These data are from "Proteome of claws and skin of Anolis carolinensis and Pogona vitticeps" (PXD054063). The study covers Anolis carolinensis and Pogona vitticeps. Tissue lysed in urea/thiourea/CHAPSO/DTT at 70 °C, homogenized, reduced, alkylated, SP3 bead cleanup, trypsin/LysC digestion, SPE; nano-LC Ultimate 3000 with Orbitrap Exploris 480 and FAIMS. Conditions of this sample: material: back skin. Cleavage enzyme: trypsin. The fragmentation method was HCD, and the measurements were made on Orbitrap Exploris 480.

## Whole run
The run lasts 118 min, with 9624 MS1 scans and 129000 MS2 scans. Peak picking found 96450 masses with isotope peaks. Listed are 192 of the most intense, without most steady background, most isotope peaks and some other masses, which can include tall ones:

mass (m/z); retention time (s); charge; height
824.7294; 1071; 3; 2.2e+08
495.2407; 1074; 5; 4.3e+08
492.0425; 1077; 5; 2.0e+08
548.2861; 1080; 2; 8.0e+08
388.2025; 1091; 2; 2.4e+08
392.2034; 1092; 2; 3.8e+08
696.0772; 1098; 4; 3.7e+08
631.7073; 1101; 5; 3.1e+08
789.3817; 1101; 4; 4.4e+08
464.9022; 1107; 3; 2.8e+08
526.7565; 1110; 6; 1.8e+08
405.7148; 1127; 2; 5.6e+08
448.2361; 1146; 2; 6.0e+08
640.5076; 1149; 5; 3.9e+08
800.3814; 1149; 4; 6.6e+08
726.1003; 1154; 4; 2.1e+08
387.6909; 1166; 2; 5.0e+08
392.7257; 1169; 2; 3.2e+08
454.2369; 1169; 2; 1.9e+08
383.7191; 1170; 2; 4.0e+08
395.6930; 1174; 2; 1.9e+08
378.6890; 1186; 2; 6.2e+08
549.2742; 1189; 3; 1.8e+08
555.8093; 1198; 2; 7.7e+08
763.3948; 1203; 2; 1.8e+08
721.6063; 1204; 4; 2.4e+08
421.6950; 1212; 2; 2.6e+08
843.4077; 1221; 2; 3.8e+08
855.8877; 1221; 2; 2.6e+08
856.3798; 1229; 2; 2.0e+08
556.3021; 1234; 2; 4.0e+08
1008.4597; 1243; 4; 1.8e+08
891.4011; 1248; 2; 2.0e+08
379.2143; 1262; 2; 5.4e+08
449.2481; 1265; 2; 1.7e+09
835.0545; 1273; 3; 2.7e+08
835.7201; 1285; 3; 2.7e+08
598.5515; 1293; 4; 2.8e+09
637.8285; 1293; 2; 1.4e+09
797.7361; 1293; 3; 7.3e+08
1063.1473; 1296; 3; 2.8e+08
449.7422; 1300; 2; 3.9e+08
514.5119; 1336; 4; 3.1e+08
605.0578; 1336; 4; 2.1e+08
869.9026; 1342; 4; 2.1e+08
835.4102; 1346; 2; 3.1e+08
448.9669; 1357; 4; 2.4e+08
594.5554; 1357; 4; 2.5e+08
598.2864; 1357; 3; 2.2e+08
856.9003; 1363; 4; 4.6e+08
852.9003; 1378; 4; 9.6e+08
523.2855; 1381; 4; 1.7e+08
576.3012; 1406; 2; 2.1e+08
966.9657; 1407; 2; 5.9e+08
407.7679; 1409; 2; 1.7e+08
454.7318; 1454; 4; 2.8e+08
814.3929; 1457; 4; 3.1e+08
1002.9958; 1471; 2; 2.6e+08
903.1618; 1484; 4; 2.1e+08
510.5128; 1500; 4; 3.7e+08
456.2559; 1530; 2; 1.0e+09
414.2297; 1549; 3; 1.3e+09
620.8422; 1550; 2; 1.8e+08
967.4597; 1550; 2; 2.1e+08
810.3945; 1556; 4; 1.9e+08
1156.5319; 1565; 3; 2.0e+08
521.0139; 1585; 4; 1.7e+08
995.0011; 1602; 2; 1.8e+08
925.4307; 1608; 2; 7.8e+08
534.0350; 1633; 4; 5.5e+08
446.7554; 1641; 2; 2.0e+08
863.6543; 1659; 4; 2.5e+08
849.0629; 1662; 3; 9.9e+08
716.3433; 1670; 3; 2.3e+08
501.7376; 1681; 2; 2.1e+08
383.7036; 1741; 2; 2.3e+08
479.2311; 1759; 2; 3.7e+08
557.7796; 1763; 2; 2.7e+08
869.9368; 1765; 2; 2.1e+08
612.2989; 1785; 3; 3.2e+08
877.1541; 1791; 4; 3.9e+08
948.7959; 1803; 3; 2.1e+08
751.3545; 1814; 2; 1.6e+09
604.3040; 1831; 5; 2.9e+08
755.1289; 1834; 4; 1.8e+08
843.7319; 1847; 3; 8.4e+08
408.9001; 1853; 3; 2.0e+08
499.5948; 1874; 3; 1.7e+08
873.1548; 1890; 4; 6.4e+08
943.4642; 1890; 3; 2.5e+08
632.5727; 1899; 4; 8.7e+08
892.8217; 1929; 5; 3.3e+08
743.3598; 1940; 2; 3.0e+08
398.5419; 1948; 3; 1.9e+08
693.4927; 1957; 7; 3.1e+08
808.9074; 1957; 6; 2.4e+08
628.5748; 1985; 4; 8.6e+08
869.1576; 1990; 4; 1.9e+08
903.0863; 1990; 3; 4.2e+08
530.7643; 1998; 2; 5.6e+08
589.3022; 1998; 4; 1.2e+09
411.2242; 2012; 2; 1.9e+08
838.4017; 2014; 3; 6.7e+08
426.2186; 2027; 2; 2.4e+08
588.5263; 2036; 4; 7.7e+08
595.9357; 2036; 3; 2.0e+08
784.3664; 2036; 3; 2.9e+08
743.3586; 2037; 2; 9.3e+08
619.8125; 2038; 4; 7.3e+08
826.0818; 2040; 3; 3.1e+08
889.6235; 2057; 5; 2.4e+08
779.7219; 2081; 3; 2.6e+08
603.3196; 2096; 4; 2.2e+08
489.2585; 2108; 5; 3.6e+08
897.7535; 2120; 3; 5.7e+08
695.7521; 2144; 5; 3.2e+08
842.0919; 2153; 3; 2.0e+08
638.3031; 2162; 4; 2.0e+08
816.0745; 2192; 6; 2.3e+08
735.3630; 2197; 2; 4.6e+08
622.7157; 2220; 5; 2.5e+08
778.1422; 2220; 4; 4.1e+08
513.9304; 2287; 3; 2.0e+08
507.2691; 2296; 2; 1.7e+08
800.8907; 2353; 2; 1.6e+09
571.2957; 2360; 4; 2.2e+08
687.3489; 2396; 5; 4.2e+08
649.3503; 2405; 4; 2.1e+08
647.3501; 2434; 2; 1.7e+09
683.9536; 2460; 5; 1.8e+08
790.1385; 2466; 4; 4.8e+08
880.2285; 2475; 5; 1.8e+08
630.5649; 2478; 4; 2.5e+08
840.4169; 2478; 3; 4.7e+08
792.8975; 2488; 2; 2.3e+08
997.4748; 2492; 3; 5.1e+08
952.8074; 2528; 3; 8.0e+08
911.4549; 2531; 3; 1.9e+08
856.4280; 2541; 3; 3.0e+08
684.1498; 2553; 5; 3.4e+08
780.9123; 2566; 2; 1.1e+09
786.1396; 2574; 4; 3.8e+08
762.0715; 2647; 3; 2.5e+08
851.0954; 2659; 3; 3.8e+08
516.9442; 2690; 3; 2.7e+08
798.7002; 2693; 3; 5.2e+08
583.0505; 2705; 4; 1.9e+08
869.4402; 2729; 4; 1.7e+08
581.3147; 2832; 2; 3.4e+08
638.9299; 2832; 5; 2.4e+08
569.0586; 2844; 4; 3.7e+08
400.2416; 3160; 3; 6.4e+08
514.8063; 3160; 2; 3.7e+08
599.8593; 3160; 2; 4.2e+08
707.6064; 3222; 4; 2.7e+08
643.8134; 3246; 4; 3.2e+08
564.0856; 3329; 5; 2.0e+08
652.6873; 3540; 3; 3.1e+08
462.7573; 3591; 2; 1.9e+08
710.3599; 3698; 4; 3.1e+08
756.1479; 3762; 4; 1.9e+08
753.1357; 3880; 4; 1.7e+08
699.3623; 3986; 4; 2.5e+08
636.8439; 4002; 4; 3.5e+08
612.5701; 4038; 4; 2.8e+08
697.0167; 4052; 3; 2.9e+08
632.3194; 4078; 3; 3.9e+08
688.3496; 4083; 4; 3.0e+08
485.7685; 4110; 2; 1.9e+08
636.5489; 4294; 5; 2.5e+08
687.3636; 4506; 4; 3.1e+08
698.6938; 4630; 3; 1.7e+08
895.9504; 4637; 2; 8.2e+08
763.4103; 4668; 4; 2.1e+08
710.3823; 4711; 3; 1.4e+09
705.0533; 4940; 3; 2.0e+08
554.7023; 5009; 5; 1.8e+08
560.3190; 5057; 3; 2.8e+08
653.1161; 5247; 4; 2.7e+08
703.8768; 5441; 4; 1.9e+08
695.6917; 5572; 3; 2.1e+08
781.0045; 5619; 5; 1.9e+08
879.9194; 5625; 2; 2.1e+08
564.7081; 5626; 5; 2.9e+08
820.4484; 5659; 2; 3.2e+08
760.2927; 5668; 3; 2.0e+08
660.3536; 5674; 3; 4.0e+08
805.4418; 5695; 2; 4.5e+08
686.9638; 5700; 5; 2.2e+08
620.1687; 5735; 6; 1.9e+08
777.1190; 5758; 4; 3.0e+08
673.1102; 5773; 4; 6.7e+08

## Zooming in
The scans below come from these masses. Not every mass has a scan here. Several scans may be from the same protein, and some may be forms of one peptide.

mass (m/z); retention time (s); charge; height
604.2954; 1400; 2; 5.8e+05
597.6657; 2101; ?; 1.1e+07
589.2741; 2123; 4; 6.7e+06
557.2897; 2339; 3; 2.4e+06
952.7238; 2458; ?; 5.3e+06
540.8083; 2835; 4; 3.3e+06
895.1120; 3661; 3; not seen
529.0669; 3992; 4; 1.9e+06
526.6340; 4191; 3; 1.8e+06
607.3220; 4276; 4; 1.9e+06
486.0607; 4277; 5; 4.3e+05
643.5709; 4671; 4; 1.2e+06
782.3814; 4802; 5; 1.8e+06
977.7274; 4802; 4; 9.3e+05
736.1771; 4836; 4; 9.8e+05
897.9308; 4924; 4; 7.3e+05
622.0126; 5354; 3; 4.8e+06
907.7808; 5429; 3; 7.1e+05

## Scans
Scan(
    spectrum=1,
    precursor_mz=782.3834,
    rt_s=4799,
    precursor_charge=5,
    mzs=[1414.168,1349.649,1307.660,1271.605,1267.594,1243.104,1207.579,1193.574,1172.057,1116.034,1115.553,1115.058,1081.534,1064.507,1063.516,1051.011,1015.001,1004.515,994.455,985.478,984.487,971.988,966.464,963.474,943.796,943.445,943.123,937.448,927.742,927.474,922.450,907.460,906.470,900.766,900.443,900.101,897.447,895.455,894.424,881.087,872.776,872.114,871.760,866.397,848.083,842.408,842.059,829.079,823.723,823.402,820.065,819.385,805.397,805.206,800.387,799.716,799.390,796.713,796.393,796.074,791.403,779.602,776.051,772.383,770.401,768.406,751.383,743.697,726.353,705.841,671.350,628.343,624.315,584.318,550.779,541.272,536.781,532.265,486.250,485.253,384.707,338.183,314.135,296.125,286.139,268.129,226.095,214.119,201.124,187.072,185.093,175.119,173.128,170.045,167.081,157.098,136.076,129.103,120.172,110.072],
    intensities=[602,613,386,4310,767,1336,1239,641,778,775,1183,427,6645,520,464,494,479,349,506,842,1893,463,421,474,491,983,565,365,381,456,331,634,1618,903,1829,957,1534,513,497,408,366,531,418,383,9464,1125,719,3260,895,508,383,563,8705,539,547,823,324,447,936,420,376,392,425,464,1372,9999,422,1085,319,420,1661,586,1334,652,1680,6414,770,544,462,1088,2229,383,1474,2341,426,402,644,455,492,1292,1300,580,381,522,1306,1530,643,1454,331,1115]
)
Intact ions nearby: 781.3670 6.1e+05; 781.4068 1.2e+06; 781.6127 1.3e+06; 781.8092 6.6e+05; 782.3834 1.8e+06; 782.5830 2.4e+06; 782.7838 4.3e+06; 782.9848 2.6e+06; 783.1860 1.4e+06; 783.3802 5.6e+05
Top candidate: YRVTGLTDGHFYEFRVSAENAAGVGEPSEPSVFYR (prob. 0.99)
Protein: Titin (TTN, A0ABM5EUM0)
Annotation: 110.072 immonium H, 129.103 internal GV-CO, 136.076 immonium Y, 157.098 internal GV, 167.081 internal PS-H2O, 173.128 internal VT-CO, 175.119 y1, 185.093 internal PS, 187.072 internal GE, 201.124 internal VT, 214.119 internal GVG, 268.129 internal VGE-H2O, 286.139 internal VGE, 296.125 internal EPS-H2O, 314.135 internal EPS, 338.183 y2, 384.707 y6++, 485.253 y3, 532.265 y9-H2O++, 541.272 y9++, 550.779 b10++, 584.318 y4, 624.315 b11++, 671.350 y5, 705.841 b12++, 743.697 b19+++, 751.383 y6-NH3, 768.406 y6, 805.397 b21+++, 829.079 b22+++, 848.083 b23+++, 881.087 b24+++, 897.447 y7, 900.101 b25+++, 900.443 b25+++ 13C, 906.470 b8, 943.123 b26+++, 963.474 b9, 966.464 y8-H2O, 984.487 y8, 1015.001 b17++, 1063.516 y9-H2O, 1064.507 y9-NH3, 1081.534 y9, 1115.058 b19++, 1172.057 b20++, 1207.579 b21++, 1243.104 b22++, 1267.594 y11, 1271.605 b23++, 1349.649 b25++, 1414.168 b26++

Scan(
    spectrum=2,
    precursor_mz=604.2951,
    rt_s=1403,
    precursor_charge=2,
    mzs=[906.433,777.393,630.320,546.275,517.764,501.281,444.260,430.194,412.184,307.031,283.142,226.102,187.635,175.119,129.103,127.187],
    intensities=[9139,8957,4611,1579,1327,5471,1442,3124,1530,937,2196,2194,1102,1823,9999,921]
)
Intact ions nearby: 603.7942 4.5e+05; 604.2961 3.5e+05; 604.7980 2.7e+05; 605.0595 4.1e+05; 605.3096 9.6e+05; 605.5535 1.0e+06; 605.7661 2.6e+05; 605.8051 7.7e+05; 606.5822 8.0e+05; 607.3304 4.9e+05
Top candidate: DGKEFEGPTAR at M+1 (prob. 0.99)
Protein: Titin (TTN, A0ABM5EUM0)
Annotation: 175.119 y1, 283.142 b3-H2O, 412.184 b4-H2O, 430.194 b4, 444.260 y4, 501.281 y5, 517.764 y9++, 546.275 y10++, 630.320 y6, 777.393 y7, 906.433 y8

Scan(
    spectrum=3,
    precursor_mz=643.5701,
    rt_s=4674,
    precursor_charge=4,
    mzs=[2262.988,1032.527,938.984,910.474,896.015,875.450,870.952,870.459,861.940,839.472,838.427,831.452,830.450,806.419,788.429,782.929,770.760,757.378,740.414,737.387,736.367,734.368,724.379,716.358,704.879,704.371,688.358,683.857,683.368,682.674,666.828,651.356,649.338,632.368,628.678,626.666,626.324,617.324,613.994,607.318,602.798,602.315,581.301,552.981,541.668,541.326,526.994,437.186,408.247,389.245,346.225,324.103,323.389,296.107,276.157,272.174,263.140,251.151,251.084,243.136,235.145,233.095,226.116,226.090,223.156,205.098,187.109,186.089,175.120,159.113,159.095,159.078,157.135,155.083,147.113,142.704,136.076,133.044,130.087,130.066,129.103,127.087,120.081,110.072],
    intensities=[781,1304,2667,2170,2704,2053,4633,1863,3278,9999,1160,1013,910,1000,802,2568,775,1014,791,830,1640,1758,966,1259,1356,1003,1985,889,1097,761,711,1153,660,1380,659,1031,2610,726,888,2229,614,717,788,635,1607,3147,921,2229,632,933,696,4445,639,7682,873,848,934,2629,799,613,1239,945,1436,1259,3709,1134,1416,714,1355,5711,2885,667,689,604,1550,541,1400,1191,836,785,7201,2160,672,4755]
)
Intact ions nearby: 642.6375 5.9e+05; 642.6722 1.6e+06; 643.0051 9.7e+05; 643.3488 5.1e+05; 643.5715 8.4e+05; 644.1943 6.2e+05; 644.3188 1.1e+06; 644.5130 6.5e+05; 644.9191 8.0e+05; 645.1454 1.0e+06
Top candidate: C(cam)YLAWGPPLHDGGASISHYVIEK at M+1 (prob. 0.99)
Protein: Titin (TTN, A0ABM5EUM0)
Annotation: 110.072 immonium H, 129.103 y1-H2O, 130.066 y2-NH3++, 130.087 y1-NH3, 133.044 a1, 136.076 immonium Y, 147.113 y1, 159.095 immonium W, 186.089 internal GGA, 276.157 y2, 296.107 a2, 324.103 b2, 389.245 y3, 437.186 b3, 602.315 y11++, 607.318 y17+++, 626.324 y18+++, 688.358 y13++, 788.429 y6, 861.940 y16++, 875.450 y7, 910.474 y17++, 938.984 y18++

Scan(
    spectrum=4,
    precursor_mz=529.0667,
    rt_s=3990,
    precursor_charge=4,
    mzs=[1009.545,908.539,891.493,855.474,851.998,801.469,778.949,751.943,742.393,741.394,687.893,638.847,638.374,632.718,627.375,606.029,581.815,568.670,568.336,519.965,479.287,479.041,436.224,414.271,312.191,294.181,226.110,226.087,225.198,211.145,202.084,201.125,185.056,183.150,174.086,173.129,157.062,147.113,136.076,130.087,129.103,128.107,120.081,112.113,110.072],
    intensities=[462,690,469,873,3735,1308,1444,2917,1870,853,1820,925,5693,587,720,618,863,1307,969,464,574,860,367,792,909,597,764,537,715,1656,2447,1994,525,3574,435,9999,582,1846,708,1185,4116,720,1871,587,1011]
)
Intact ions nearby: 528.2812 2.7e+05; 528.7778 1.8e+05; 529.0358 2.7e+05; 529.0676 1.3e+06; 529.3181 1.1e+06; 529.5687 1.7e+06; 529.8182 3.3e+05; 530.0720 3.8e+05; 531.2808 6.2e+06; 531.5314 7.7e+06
Top candidate: SIPITVKVLDRPGPPEGPLK (prob. 0.99)
Protein: Titin (TTN, A0ABM5EUM0)
Annotation: 129.103 y1-H2O, 130.087 y1-NH3, 147.113 y1, 173.129 a2, 183.150 internal IP-CO, 201.125 b2, 211.145 internal IP, 294.181 internal PIT-H2O, 312.191 internal PIT, 414.271 y4, 479.041 y18++++, 479.287 y18++++ 13C, 568.336 y16+++, 568.670 y16+++ 13C, 581.815 y11++, 606.029 y17+++, 638.374 y18+++, 687.893 y13++, 751.943 y14++, 801.469 y15++, 851.998 y16++, 891.493 y9, 908.539 y17++

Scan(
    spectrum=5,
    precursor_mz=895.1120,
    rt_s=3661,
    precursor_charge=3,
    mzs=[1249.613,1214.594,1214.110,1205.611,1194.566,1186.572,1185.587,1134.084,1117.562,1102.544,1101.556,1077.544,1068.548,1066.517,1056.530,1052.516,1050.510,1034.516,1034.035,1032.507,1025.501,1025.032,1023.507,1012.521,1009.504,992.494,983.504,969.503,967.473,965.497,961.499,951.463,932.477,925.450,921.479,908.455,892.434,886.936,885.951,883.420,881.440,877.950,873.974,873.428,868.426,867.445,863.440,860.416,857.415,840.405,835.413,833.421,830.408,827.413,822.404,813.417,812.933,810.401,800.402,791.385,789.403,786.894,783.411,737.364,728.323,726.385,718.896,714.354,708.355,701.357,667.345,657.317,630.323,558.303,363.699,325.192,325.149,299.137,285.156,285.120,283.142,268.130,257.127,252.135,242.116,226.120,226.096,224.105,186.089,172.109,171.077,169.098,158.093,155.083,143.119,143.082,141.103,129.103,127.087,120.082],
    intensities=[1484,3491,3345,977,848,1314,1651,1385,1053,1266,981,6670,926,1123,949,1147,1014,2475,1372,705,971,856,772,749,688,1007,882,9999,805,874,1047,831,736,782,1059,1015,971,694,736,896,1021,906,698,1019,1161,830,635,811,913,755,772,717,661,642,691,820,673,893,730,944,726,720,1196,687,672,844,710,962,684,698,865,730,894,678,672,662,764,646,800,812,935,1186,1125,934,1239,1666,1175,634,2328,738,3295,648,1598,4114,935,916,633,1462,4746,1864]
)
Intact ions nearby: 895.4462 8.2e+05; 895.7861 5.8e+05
Top candidate: NAAGCISEPSESTGPIIARDEIEAPR (prob. 0.90)
Protein: Titin (TTN, A0ABM5EUM0)
Annotation: 158.093 a2, 172.109 y3++, 186.089 b2, 257.127 b3, 718.896 y13++, 812.933 y15++, 969.503 y18++, 1025.032 y19-H2O++, 1025.501 y19-NH3++, 1034.035 y19++, 1056.530 y9, 1068.548 y20-H2O++, 1077.544 y20++, 1134.084 y21++, 1185.587 y22++, 1214.110 y23++, 1249.613 y24++

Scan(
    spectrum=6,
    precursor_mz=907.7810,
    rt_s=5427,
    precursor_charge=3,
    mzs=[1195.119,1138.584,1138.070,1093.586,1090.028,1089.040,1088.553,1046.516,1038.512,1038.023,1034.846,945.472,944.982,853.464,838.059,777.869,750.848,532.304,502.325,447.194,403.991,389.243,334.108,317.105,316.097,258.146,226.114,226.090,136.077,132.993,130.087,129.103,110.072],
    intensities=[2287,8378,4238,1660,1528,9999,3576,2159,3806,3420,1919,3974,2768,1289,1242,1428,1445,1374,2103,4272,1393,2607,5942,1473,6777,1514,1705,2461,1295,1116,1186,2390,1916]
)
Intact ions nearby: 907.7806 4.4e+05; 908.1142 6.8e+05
Top candidate: DSMIVTWGRPADNGGAEIEGYILEK (prob. 0.90)
Protein: Titin (TTN, A0ABM5EUM0)
Annotation: 129.103 y1-H2O, 130.087 y1-NH3, 136.077 immonium Y, 258.146 y2-H2O, 316.097 b3-H2O, 334.108 b3, 389.243 y3, 447.194 b4, 502.325 y4, 750.848 b14++, 944.982 y18++, 1038.023 y19++, 1046.516 b9, 1088.553 y20++, 1093.586 y9, 1138.070 y21++

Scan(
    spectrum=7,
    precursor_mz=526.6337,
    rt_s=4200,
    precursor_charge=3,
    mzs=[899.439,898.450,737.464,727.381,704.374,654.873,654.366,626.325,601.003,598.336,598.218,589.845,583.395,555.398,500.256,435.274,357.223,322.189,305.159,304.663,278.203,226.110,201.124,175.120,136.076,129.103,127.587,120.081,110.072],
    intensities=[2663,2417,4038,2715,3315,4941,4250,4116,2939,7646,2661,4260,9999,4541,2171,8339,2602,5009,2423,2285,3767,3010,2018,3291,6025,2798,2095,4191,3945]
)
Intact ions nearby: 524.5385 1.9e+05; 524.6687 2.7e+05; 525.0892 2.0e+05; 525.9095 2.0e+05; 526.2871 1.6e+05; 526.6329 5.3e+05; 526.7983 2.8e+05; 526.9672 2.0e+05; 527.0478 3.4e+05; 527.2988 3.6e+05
Top candidate: VTRLLPGNEYIFR (prob. 0.99)
Protein: Titin (TTN, A0ABM5EUM0)
Annotation: 120.081 immonium F, 136.076 immonium Y, 175.120 y1, 201.124 b2, 305.159 y2-NH3, 322.189 y2, 357.223 b3, 435.274 y3, 555.398 a5, 583.395 b5, 598.336 y4, 727.381 y5, 737.464 b7, 898.450 y7

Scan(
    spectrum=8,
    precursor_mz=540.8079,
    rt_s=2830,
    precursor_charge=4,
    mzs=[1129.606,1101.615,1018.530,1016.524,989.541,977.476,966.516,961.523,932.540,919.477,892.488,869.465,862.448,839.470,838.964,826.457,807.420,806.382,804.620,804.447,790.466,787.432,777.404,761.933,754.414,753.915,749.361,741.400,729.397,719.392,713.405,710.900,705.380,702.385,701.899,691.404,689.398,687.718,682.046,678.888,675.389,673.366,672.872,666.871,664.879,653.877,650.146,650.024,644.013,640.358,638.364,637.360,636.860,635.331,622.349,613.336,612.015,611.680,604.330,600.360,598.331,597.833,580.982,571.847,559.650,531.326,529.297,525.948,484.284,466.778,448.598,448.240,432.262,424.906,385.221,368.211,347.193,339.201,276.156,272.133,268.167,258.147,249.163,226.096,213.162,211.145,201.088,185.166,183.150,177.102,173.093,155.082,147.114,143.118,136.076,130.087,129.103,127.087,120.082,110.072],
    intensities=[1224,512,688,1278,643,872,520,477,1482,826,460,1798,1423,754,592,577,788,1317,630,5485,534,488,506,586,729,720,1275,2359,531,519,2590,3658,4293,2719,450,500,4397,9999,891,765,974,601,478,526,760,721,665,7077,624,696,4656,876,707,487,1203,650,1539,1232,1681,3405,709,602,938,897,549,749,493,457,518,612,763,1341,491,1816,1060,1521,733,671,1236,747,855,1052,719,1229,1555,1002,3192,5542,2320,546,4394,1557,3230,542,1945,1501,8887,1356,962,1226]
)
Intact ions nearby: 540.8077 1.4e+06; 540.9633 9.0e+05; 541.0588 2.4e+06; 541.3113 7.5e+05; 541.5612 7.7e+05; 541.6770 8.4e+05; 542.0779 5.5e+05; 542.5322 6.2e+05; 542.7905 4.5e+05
Top candidate: VLDRPGPPEGPLKVTGVTAEK (prob. 0.99)
Protein: Titin (TTN, A0ABM5EUM0)
Annotation: 127.087 internal PG-CO, 129.103 y1-H2O, 130.087 y1-NH3, 147.114 y1, 155.082 internal PG, 173.093 internal TA, 183.150 internal PL-CO, 185.166 a2, 201.088 internal AE, 211.145 internal PL, 213.162 b2, 258.147 y2-H2O, 268.167 internal GPL, 276.156 y2, 347.193 y3, 368.211 b7++, 385.221 internal LDR, 448.240 y4, 466.778 y9++, 484.284 b4, 529.297 y5-H2O, 559.650 y17+++, 571.847 y11++, 600.360 y12++, 604.330 y6, 611.680 y18+++, 612.015 y18+++ 13C, 638.364 b6, 650.024 y19+++, 664.879 y13++, 678.888 b13++, 687.718 y20+++, 705.380 y7, 713.405 y14++, 761.933 y15++, 787.432 y8-NH3, 804.447 y8, 838.964 y17++, 839.470 y17++ 13C, 932.540 y9, 961.523 b9, 1018.530 b10

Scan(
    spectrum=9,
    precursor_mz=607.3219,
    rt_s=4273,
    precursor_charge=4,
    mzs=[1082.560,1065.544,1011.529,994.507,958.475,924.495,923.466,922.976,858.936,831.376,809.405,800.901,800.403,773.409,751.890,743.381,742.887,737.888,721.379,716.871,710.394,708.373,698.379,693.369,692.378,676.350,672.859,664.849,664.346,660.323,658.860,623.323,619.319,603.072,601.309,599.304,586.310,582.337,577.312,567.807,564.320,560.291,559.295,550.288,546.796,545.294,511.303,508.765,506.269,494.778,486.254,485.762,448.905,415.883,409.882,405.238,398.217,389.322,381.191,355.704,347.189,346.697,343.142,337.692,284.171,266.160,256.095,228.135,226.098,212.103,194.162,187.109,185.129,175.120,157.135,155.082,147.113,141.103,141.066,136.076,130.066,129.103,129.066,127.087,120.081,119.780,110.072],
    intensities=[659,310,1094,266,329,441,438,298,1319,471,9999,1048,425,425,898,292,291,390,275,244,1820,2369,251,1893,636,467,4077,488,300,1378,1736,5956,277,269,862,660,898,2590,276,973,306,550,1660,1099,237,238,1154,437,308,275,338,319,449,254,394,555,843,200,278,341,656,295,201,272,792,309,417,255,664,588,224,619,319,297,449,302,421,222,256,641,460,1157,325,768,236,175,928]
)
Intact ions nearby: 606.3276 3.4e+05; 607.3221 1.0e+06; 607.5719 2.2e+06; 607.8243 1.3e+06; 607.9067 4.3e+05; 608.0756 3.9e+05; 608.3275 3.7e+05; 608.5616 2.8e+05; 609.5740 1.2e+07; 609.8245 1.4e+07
Top candidate: RETSRLSWTQVASDVQALNHK (prob. 0.99)
Protein: Titin (TTN, A0ABM5EUM0)
Annotation: 110.072 immonium H, 129.103 y1-H2O, 147.113 y1, 157.135 internal AL-CO, 185.129 internal AL, 228.135 internal QV, 266.160 y2-H2O, 284.171 y2, 347.189 y6-NH3++, 355.704 y6++, 381.191 y3-NH3, 398.217 y3, 405.238 y7++, 415.883 b10+++, 448.905 b11+++, 506.269 y9++, 508.765 b8++, 511.303 y4, 550.288 b9-H2O++, 559.295 b9++, 582.337 y5, 603.072 precursor-NH3++++, 623.323 b10++, 664.346 b11-NH3++, 664.849 b11-NH3++ 13C, 672.859 b11++, 693.369 y6-NH3, 708.373 b12++, 710.394 y6, 742.887 b13-H2O++, 743.381 b13-NH3++, 751.890 b13++, 800.403 b14-H2O++, 800.901 b14-NH3++, 809.405 b14++, 858.936 b15++, 922.976 b16++, 924.495 y8, 958.475 b17++, 994.507 y9-NH3, 1011.529 y9, 1065.544 y10-NH3, 1082.560 y10

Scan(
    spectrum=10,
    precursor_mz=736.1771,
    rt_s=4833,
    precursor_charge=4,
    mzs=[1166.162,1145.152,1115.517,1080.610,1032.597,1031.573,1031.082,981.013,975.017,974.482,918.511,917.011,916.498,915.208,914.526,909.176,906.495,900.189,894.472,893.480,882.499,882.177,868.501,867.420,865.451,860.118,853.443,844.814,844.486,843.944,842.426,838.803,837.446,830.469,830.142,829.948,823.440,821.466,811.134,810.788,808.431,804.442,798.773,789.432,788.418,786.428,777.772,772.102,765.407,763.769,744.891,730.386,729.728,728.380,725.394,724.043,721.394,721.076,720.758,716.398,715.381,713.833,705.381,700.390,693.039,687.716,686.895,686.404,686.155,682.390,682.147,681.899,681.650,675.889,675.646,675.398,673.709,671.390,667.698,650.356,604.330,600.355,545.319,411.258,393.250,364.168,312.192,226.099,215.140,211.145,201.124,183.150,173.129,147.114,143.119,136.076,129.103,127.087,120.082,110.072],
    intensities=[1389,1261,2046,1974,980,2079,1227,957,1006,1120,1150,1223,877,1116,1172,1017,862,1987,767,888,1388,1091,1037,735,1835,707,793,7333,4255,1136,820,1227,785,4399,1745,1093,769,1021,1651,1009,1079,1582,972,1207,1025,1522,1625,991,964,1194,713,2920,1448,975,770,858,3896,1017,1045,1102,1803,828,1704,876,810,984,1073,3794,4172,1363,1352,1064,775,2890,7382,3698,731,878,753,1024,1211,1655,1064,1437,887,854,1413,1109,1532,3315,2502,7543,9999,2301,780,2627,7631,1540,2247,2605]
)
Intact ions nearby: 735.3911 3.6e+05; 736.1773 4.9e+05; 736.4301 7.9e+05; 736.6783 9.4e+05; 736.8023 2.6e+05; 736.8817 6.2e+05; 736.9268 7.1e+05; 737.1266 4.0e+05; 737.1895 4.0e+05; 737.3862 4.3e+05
Against scan 8, this peptide measures about 781.48 Da heavier. The peaks in common include scan 8's y1, y6, y7, y8, y12++ and y20+++.
Top candidate: SIPITVK(carb)VLDRPGPPEGPLKVTGVTAEK (prob. 0.90)
Protein: Titin (TTN, A0ABM5EUM0)
Annotation: 129.103 y1-H2O, 147.114 y1, 173.129 a2, 201.124 b2, 312.192 internal PIT, 393.250 b4-H2O, 411.258 b4, 600.355 y12++, 604.330 y6, 681.899 b12++, 687.716 y20+++, 705.381 y7, 777.772 y22+++, 786.428 y8-H2O, 804.442 y8, 810.788 y23+++, 829.948 y17-H2O++, 844.486 y24+++, 844.814 y24+++ 13C, 882.177 y25+++, 914.526 y26+++, 917.011 y18++, 1031.082 y20++, 1080.610 y21++, 1166.162 y22++

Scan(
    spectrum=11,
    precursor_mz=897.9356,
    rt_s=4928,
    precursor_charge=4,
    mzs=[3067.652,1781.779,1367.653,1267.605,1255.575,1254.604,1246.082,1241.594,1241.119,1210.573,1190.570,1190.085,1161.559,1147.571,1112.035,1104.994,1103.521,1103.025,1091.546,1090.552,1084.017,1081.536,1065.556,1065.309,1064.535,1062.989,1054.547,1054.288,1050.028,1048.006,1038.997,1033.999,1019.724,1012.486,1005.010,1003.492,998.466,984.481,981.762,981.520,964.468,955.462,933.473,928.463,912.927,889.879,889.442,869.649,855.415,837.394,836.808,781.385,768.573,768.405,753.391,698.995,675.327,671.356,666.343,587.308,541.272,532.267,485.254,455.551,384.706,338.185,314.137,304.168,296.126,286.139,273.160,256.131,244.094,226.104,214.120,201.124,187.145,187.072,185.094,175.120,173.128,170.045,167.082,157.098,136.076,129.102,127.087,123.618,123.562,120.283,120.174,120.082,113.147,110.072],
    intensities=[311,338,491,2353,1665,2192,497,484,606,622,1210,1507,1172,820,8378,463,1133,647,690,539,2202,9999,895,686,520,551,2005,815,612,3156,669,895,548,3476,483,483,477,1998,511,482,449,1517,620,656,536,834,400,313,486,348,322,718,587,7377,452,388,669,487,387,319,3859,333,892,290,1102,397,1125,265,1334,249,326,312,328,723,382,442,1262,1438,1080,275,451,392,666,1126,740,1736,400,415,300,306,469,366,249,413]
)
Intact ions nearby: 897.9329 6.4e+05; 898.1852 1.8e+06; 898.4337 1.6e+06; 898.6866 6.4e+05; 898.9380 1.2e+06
Compared with scan 1, the neutral mass is about 319.17 Da lighter. Shared peaks include that scan's y3, y5, y6, y6++, y8, y9, y9++ and y11. Moved by the same mass, divided by the ion's charge: that scan's b8 to 587.308 (b6 here), b17++ to 855.415 (b15++ here), b19++ to 955.462 (b17++ here), b20++ to 1012.486 (b18++ here), b21++ to 1048.006 (b19++ here).
Top candidate: VTGLTDGHFYEFRVSAENAAGVGEPSEPSVFYR (prob. 0.99)
Protein: Titin (TTN, A0ABM5EUM0)
Annotation: 110.072 immonium H, 120.082 immonium F, 129.102 internal GV-CO, 136.076 immonium Y, 157.098 internal GV, 167.082 internal PS-H2O, 173.128 a2, 175.120 y1, 185.094 internal PS, 187.072 internal GE, 201.124 b2, 214.120 internal GVG, 244.094 internal EN, 286.139 internal VGE, 296.126 internal EPS-H2O, 314.137 internal EPS, 338.185 y2, 384.706 y6++, 485.254 y3, 532.267 y9-H2O++, 541.272 y9++, 587.308 b6, 671.356 y5, 675.327 b18+++, 698.995 b19+++, 753.391 a8, 768.405 y6, 781.385 b8, 855.415 b15++, 928.463 b9, 955.462 b17++, 984.481 y8, 1003.492 b18-H2O++, 1012.486 b18++, 1038.997 b19-H2O++, 1048.006 b19++, 1081.536 y9, 1103.025 b21-H2O++, 1103.521 b21-NH3++, 1112.035 b21++, 1161.559 b22++, 1190.085 b23++, 1210.573 y10, 1246.082 b24-NH3++, 1254.604 b24++, 1267.605 y11, 1367.653 b12

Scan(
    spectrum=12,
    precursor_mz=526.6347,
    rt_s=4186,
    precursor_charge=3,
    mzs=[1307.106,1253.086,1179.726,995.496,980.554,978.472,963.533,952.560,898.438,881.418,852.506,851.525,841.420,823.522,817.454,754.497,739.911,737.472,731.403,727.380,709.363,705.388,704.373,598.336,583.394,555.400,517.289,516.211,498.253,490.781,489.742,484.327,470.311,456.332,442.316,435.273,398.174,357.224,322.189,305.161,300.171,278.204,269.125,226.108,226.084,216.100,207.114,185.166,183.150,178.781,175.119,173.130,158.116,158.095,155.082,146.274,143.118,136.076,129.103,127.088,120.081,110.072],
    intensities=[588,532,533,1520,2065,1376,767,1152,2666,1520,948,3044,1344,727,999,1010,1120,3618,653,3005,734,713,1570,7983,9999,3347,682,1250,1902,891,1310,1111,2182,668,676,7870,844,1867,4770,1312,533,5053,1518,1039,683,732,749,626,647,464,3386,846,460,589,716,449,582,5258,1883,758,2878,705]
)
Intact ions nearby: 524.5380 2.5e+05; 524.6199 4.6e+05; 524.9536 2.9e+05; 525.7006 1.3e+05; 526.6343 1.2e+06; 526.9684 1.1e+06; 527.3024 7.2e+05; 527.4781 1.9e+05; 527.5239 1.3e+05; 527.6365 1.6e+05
Same precursor as scan 7 and at about the same time. Recurring here: that scan's b5, b7, y1, y2, y3, y4, y5 and y7.
Top candidate: VTRLLPGNEYIFR (prob. 0.99)
Protein: Titin (TTN, A0ABM5EUM0)
Annotation: 120.081 immonium F, 127.088 internal PG-CO, 136.076 immonium Y, 155.082 internal PG, 158.095 y1-NH3, 173.130 a2, 175.119 y1, 269.125 internal PGN, 305.161 y2-NH3, 322.189 y2, 357.224 b3, 435.273 y3, 442.316 a4, 470.311 b4, 484.327 internal TRLL, 489.742 y8-NH3++, 490.781 b9++, 498.253 y8++, 555.400 a5, 583.394 b5, 598.336 y4, 709.363 y5-H2O, 727.380 y5, 731.403 y12-NH3++, 737.472 b7, 739.911 y12++, 841.420 y6, 881.418 y7-NH3, 898.438 y7, 952.560 a9, 963.533 b9-NH3, 978.472 y8-NH3, 980.554 b9, 995.496 y8

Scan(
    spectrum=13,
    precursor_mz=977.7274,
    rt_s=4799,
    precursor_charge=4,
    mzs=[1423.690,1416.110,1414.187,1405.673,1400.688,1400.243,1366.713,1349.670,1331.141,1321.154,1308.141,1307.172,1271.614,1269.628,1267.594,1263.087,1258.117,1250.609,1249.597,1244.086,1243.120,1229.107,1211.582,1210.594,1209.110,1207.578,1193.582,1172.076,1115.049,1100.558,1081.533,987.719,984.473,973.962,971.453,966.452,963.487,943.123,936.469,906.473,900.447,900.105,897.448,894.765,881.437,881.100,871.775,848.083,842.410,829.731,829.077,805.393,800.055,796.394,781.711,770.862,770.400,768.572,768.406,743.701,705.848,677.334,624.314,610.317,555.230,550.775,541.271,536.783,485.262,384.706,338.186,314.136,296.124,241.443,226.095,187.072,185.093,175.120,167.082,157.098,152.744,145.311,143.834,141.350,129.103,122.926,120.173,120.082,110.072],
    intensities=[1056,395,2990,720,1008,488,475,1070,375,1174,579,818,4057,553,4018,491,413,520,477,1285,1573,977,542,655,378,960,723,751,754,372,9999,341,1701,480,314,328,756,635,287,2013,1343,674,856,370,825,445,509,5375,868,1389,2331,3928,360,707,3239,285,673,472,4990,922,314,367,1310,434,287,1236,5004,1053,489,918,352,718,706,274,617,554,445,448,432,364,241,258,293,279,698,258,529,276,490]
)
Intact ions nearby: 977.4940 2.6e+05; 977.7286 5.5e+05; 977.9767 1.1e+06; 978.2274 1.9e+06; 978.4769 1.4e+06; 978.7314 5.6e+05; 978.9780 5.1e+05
Same neutral mass as scan 1, at another charge and at about the same time. Recurring here: that scan's y2, y6, y6++, y7, y8, y9, y9++ and y11.
Top candidate: YRVTGLTDGHFYEFRVSAENAAGVGEPSEPSVFYR (prob. 0.99)
Protein: Titin (TTN, A0ABM5EUM0)
Annotation: 110.072 immonium H, 120.082 immonium F, 129.103 internal GV-CO, 157.098 internal GV, 167.082 internal PS-H2O, 175.120 y1, 185.093 internal PS, 187.072 internal GE, 296.124 internal EPS-H2O, 314.136 internal EPS, 338.186 y2, 384.706 y6++, 541.271 y9++, 550.775 b10++, 624.314 b11++, 705.848 b12++, 743.701 b19+++, 768.406 y6, 781.711 b20+++, 805.393 b21+++, 829.077 b22+++, 848.083 b23+++, 881.100 b24+++, 881.437 b24+++ 13C, 897.448 y7, 900.105 b25+++, 900.447 b25+++ 13C, 906.473 b8, 943.123 b26+++, 963.487 b9, 966.452 y8-H2O, 984.473 y8, 1081.533 y9, 1100.558 b10, 1115.049 b19++, 1172.076 b20++, 1207.578 b21++, 1210.594 y10, 1243.120 b22++, 1249.597 y23++, 1263.087 b23-NH3++, 1267.594 y11, 1271.614 b23++, 1321.154 b24++, 1331.141 y24++, 1349.670 b25++, 1405.673 y13-H2O, 1414.187 b26++, 1423.690 y13

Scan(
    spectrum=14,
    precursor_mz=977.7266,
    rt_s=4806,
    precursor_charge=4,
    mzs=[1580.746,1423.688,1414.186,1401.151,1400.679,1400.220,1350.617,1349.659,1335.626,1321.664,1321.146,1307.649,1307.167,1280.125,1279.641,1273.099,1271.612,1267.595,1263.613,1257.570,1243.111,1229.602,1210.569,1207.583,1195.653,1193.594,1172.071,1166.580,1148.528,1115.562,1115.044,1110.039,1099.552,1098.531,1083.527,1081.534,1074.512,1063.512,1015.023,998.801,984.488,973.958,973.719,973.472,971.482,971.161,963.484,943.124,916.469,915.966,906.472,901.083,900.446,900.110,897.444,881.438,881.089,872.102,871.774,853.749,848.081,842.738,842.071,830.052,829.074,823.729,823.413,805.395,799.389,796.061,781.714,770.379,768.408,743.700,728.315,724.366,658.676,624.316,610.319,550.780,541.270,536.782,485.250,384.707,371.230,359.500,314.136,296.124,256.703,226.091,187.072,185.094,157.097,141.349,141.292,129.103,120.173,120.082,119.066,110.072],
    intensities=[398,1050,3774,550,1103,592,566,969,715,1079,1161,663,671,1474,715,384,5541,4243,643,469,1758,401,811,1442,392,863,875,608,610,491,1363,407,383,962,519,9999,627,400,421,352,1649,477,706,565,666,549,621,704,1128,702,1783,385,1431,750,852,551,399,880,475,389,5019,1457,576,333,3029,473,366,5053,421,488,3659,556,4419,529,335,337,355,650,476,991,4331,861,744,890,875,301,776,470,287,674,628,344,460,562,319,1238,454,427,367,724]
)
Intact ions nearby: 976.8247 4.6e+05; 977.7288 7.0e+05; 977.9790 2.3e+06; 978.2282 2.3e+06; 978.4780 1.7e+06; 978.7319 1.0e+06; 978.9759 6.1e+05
Same precursor as scan 13 and at about the same time. The peaks in common include that scan's y6++, y7, y8, y9, y9++, y10, y11 and y13.
Top candidate: YRVTGLTDGHFYEFRVSAENAAGVGEPSEPSVFYR (prob. 0.99)
Protein: Titin (TTN, A0ABM5EUM0)
Annotation: 110.072 immonium H, 120.082 immonium F, 129.103 internal GV-CO, 157.097 internal GV, 185.094 internal PS, 187.072 internal GE, 296.124 internal EPS-H2O, 314.136 internal EPS, 371.230 internal VTGL, 384.707 y6++, 485.250 y3, 541.270 y9++, 550.780 b10++, 624.316 b11++, 743.700 b19+++, 768.408 y6, 770.379 b13++, 781.714 b20+++, 805.395 b21+++, 829.074 b22+++, 848.081 b23+++, 881.089 b24+++, 897.444 y7, 900.110 b25+++, 900.446 b25+++ 13C, 906.472 b8, 943.124 b26+++, 963.484 b9, 971.482 b16++, 973.472 precursor-NH3++++, 973.719 precursor-NH3++++ 13C, 984.488 y8, 1063.512 y9-H2O, 1081.534 y9, 1083.527 b10-NH3, 1115.044 b19++, 1172.071 b20++, 1207.583 b21++, 1210.569 y10, 1229.602 b11-H2O, 1243.111 b22++, 1267.595 y11, 1271.612 b23++, 1321.146 b24++, 1349.659 b25++, 1414.186 b26++, 1423.688 y13

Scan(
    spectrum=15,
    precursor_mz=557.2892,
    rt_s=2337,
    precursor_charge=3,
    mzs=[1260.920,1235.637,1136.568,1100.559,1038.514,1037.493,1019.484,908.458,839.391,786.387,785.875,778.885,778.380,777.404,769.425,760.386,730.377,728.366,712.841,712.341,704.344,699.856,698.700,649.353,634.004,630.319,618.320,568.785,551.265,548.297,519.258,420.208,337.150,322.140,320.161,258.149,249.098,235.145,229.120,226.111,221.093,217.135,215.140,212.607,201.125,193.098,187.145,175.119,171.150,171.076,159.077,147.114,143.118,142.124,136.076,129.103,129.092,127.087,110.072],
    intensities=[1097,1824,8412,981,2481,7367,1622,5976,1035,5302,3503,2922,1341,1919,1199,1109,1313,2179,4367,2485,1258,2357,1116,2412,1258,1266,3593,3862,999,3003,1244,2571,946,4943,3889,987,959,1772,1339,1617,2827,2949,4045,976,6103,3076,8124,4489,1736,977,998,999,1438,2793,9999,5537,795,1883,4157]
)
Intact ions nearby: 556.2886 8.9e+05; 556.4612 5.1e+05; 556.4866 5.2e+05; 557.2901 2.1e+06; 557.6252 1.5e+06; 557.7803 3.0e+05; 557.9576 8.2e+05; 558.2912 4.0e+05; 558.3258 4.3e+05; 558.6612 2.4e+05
Top candidate: ITGYVVEMQTKGSEK (prob. 0.99)
Protein: Titin (TTN, A0ABM5EUM0)
Annotation: 129.103 y1-H2O, 136.076 immonium Y, 147.114 y1, 159.077 internal TG, 187.145 a2, 193.098 internal GY-CO, 201.125 internal VE-CO, 215.140 b2, 221.093 internal GY, 229.120 internal VE, 258.149 y2-H2O, 320.161 internal GYV, 322.140 internal TGY, 420.208 y4, 519.258 y9++, 548.297 y5, 568.785 y10++, 618.320 y11++, 649.353 y6, 699.856 y12++, 728.366 y13++, 760.386 y7-NH3, 777.404 y7, 778.885 y14++, 908.458 y8, 1019.484 y9-H2O, 1037.493 y9, 1136.568 y10, 1235.637 y11

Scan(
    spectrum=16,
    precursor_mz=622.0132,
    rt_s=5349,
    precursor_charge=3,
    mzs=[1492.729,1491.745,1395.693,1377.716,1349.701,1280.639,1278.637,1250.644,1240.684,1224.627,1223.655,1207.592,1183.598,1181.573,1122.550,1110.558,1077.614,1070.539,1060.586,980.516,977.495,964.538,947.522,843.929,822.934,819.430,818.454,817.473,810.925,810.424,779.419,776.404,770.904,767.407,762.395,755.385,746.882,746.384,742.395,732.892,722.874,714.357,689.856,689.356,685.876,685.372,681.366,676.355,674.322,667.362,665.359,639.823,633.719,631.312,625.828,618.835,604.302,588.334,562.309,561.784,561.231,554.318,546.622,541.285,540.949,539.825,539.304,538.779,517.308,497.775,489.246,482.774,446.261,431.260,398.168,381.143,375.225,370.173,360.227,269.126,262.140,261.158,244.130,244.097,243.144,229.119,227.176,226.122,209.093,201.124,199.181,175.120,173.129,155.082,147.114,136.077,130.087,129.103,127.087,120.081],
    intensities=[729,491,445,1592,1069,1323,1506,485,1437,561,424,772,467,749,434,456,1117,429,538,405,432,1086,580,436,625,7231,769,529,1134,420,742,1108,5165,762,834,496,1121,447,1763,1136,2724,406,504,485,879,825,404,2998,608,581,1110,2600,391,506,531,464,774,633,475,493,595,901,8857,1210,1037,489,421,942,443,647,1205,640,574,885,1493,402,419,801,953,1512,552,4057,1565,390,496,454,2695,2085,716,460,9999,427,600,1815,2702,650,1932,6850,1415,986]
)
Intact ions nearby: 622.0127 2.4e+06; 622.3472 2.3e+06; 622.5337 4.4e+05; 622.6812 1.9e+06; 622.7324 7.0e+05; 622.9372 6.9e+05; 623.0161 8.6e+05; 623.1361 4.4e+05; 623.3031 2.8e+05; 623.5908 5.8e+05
Top candidate: LLPGNEYIFRVMAVNK (prob. 0.99)
Protein: Titin (TTN, A0ABM5EUM0)
Annotation: 120.081 immonium F, 127.087 internal PG-CO, 129.103 y1-H2O, 130.087 y1-NH3, 136.077 immonium Y, 147.114 y1, 155.082 internal PG, 199.181 a2, 227.176 b2, 243.144 y2-H2O, 244.130 y2-NH3, 261.158 y2, 269.126 internal PGN, 360.227 y3, 398.168 internal PGNE, 431.260 y4, 482.774 y8++, 546.622 y14+++, 561.231 internal PGNEY, 562.309 y5, 674.322 internal PGNEYI, 676.355 y11-H2O++, 685.372 y11++, 685.876 y11++ 13C, 742.395 y12++, 762.395 y13-NH3++, 770.904 y13++, 810.424 y14-H2O++, 810.925 y14-NH3++, 817.473 y7, 819.430 y14++, 947.522 y8-NH3, 964.538 y8, 1060.586 y9-NH3, 1077.614 y9, 1223.655 y10-NH3, 1240.684 y10

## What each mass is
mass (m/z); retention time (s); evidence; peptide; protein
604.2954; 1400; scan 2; DGKEFEGPTAR at M+1; TTN
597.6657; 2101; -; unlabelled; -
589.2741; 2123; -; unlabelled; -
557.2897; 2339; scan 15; ITGYVVEMQTKGSEK; TTN
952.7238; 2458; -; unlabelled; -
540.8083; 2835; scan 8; VLDRPGPPEGPLKVTGVTAEK; TTN
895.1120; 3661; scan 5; NAAGCISEPSESTGPIIARDEIEAPR; TTN
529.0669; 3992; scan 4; SIPITVKVLDRPGPPEGPLK; TTN
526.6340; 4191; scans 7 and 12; VTRLLPGNEYIFR; TTN
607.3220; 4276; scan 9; RETSRLSWTQVASDVQALNHK; TTN
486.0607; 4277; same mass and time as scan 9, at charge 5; RETSRLSWTQVASDVQALNHK; TTN
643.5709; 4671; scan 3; C(cam)YLAWGPPLHDGGASISHYVIEK at M+1; TTN
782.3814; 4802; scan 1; YRVTGLTDGHFYEFRVSAENAAGVGEPSEPSVFYR; TTN
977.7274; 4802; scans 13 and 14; YRVTGLTDGHFYEFRVSAENAAGVGEPSEPSVFYR; TTN
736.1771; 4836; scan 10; SIPITVK(carb)VLDRPGPPEGPLKVTGVTAEK; TTN
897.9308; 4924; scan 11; VTGLTDGHFYEFRVSAENAAGVGEPSEPSVFYR; TTN
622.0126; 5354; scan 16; LLPGNEYIFRVMAVNK; TTN
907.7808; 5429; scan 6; DSMIVTWGRPADNGGAEIEGYILEK; TTN

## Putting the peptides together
- Scans 1, 2, 3, 4, 5, 6, 7, 8, 9, 10, 11, 12, 13, 14, 15 and 16: 13 peptides of Titin (TTN, A0ABM5EUM0). These scans cover residues 26754-26779, 26817-26827, 26864-26954, 26989-27013, 27034-27068 and 27400-27414 of its 35318 residues.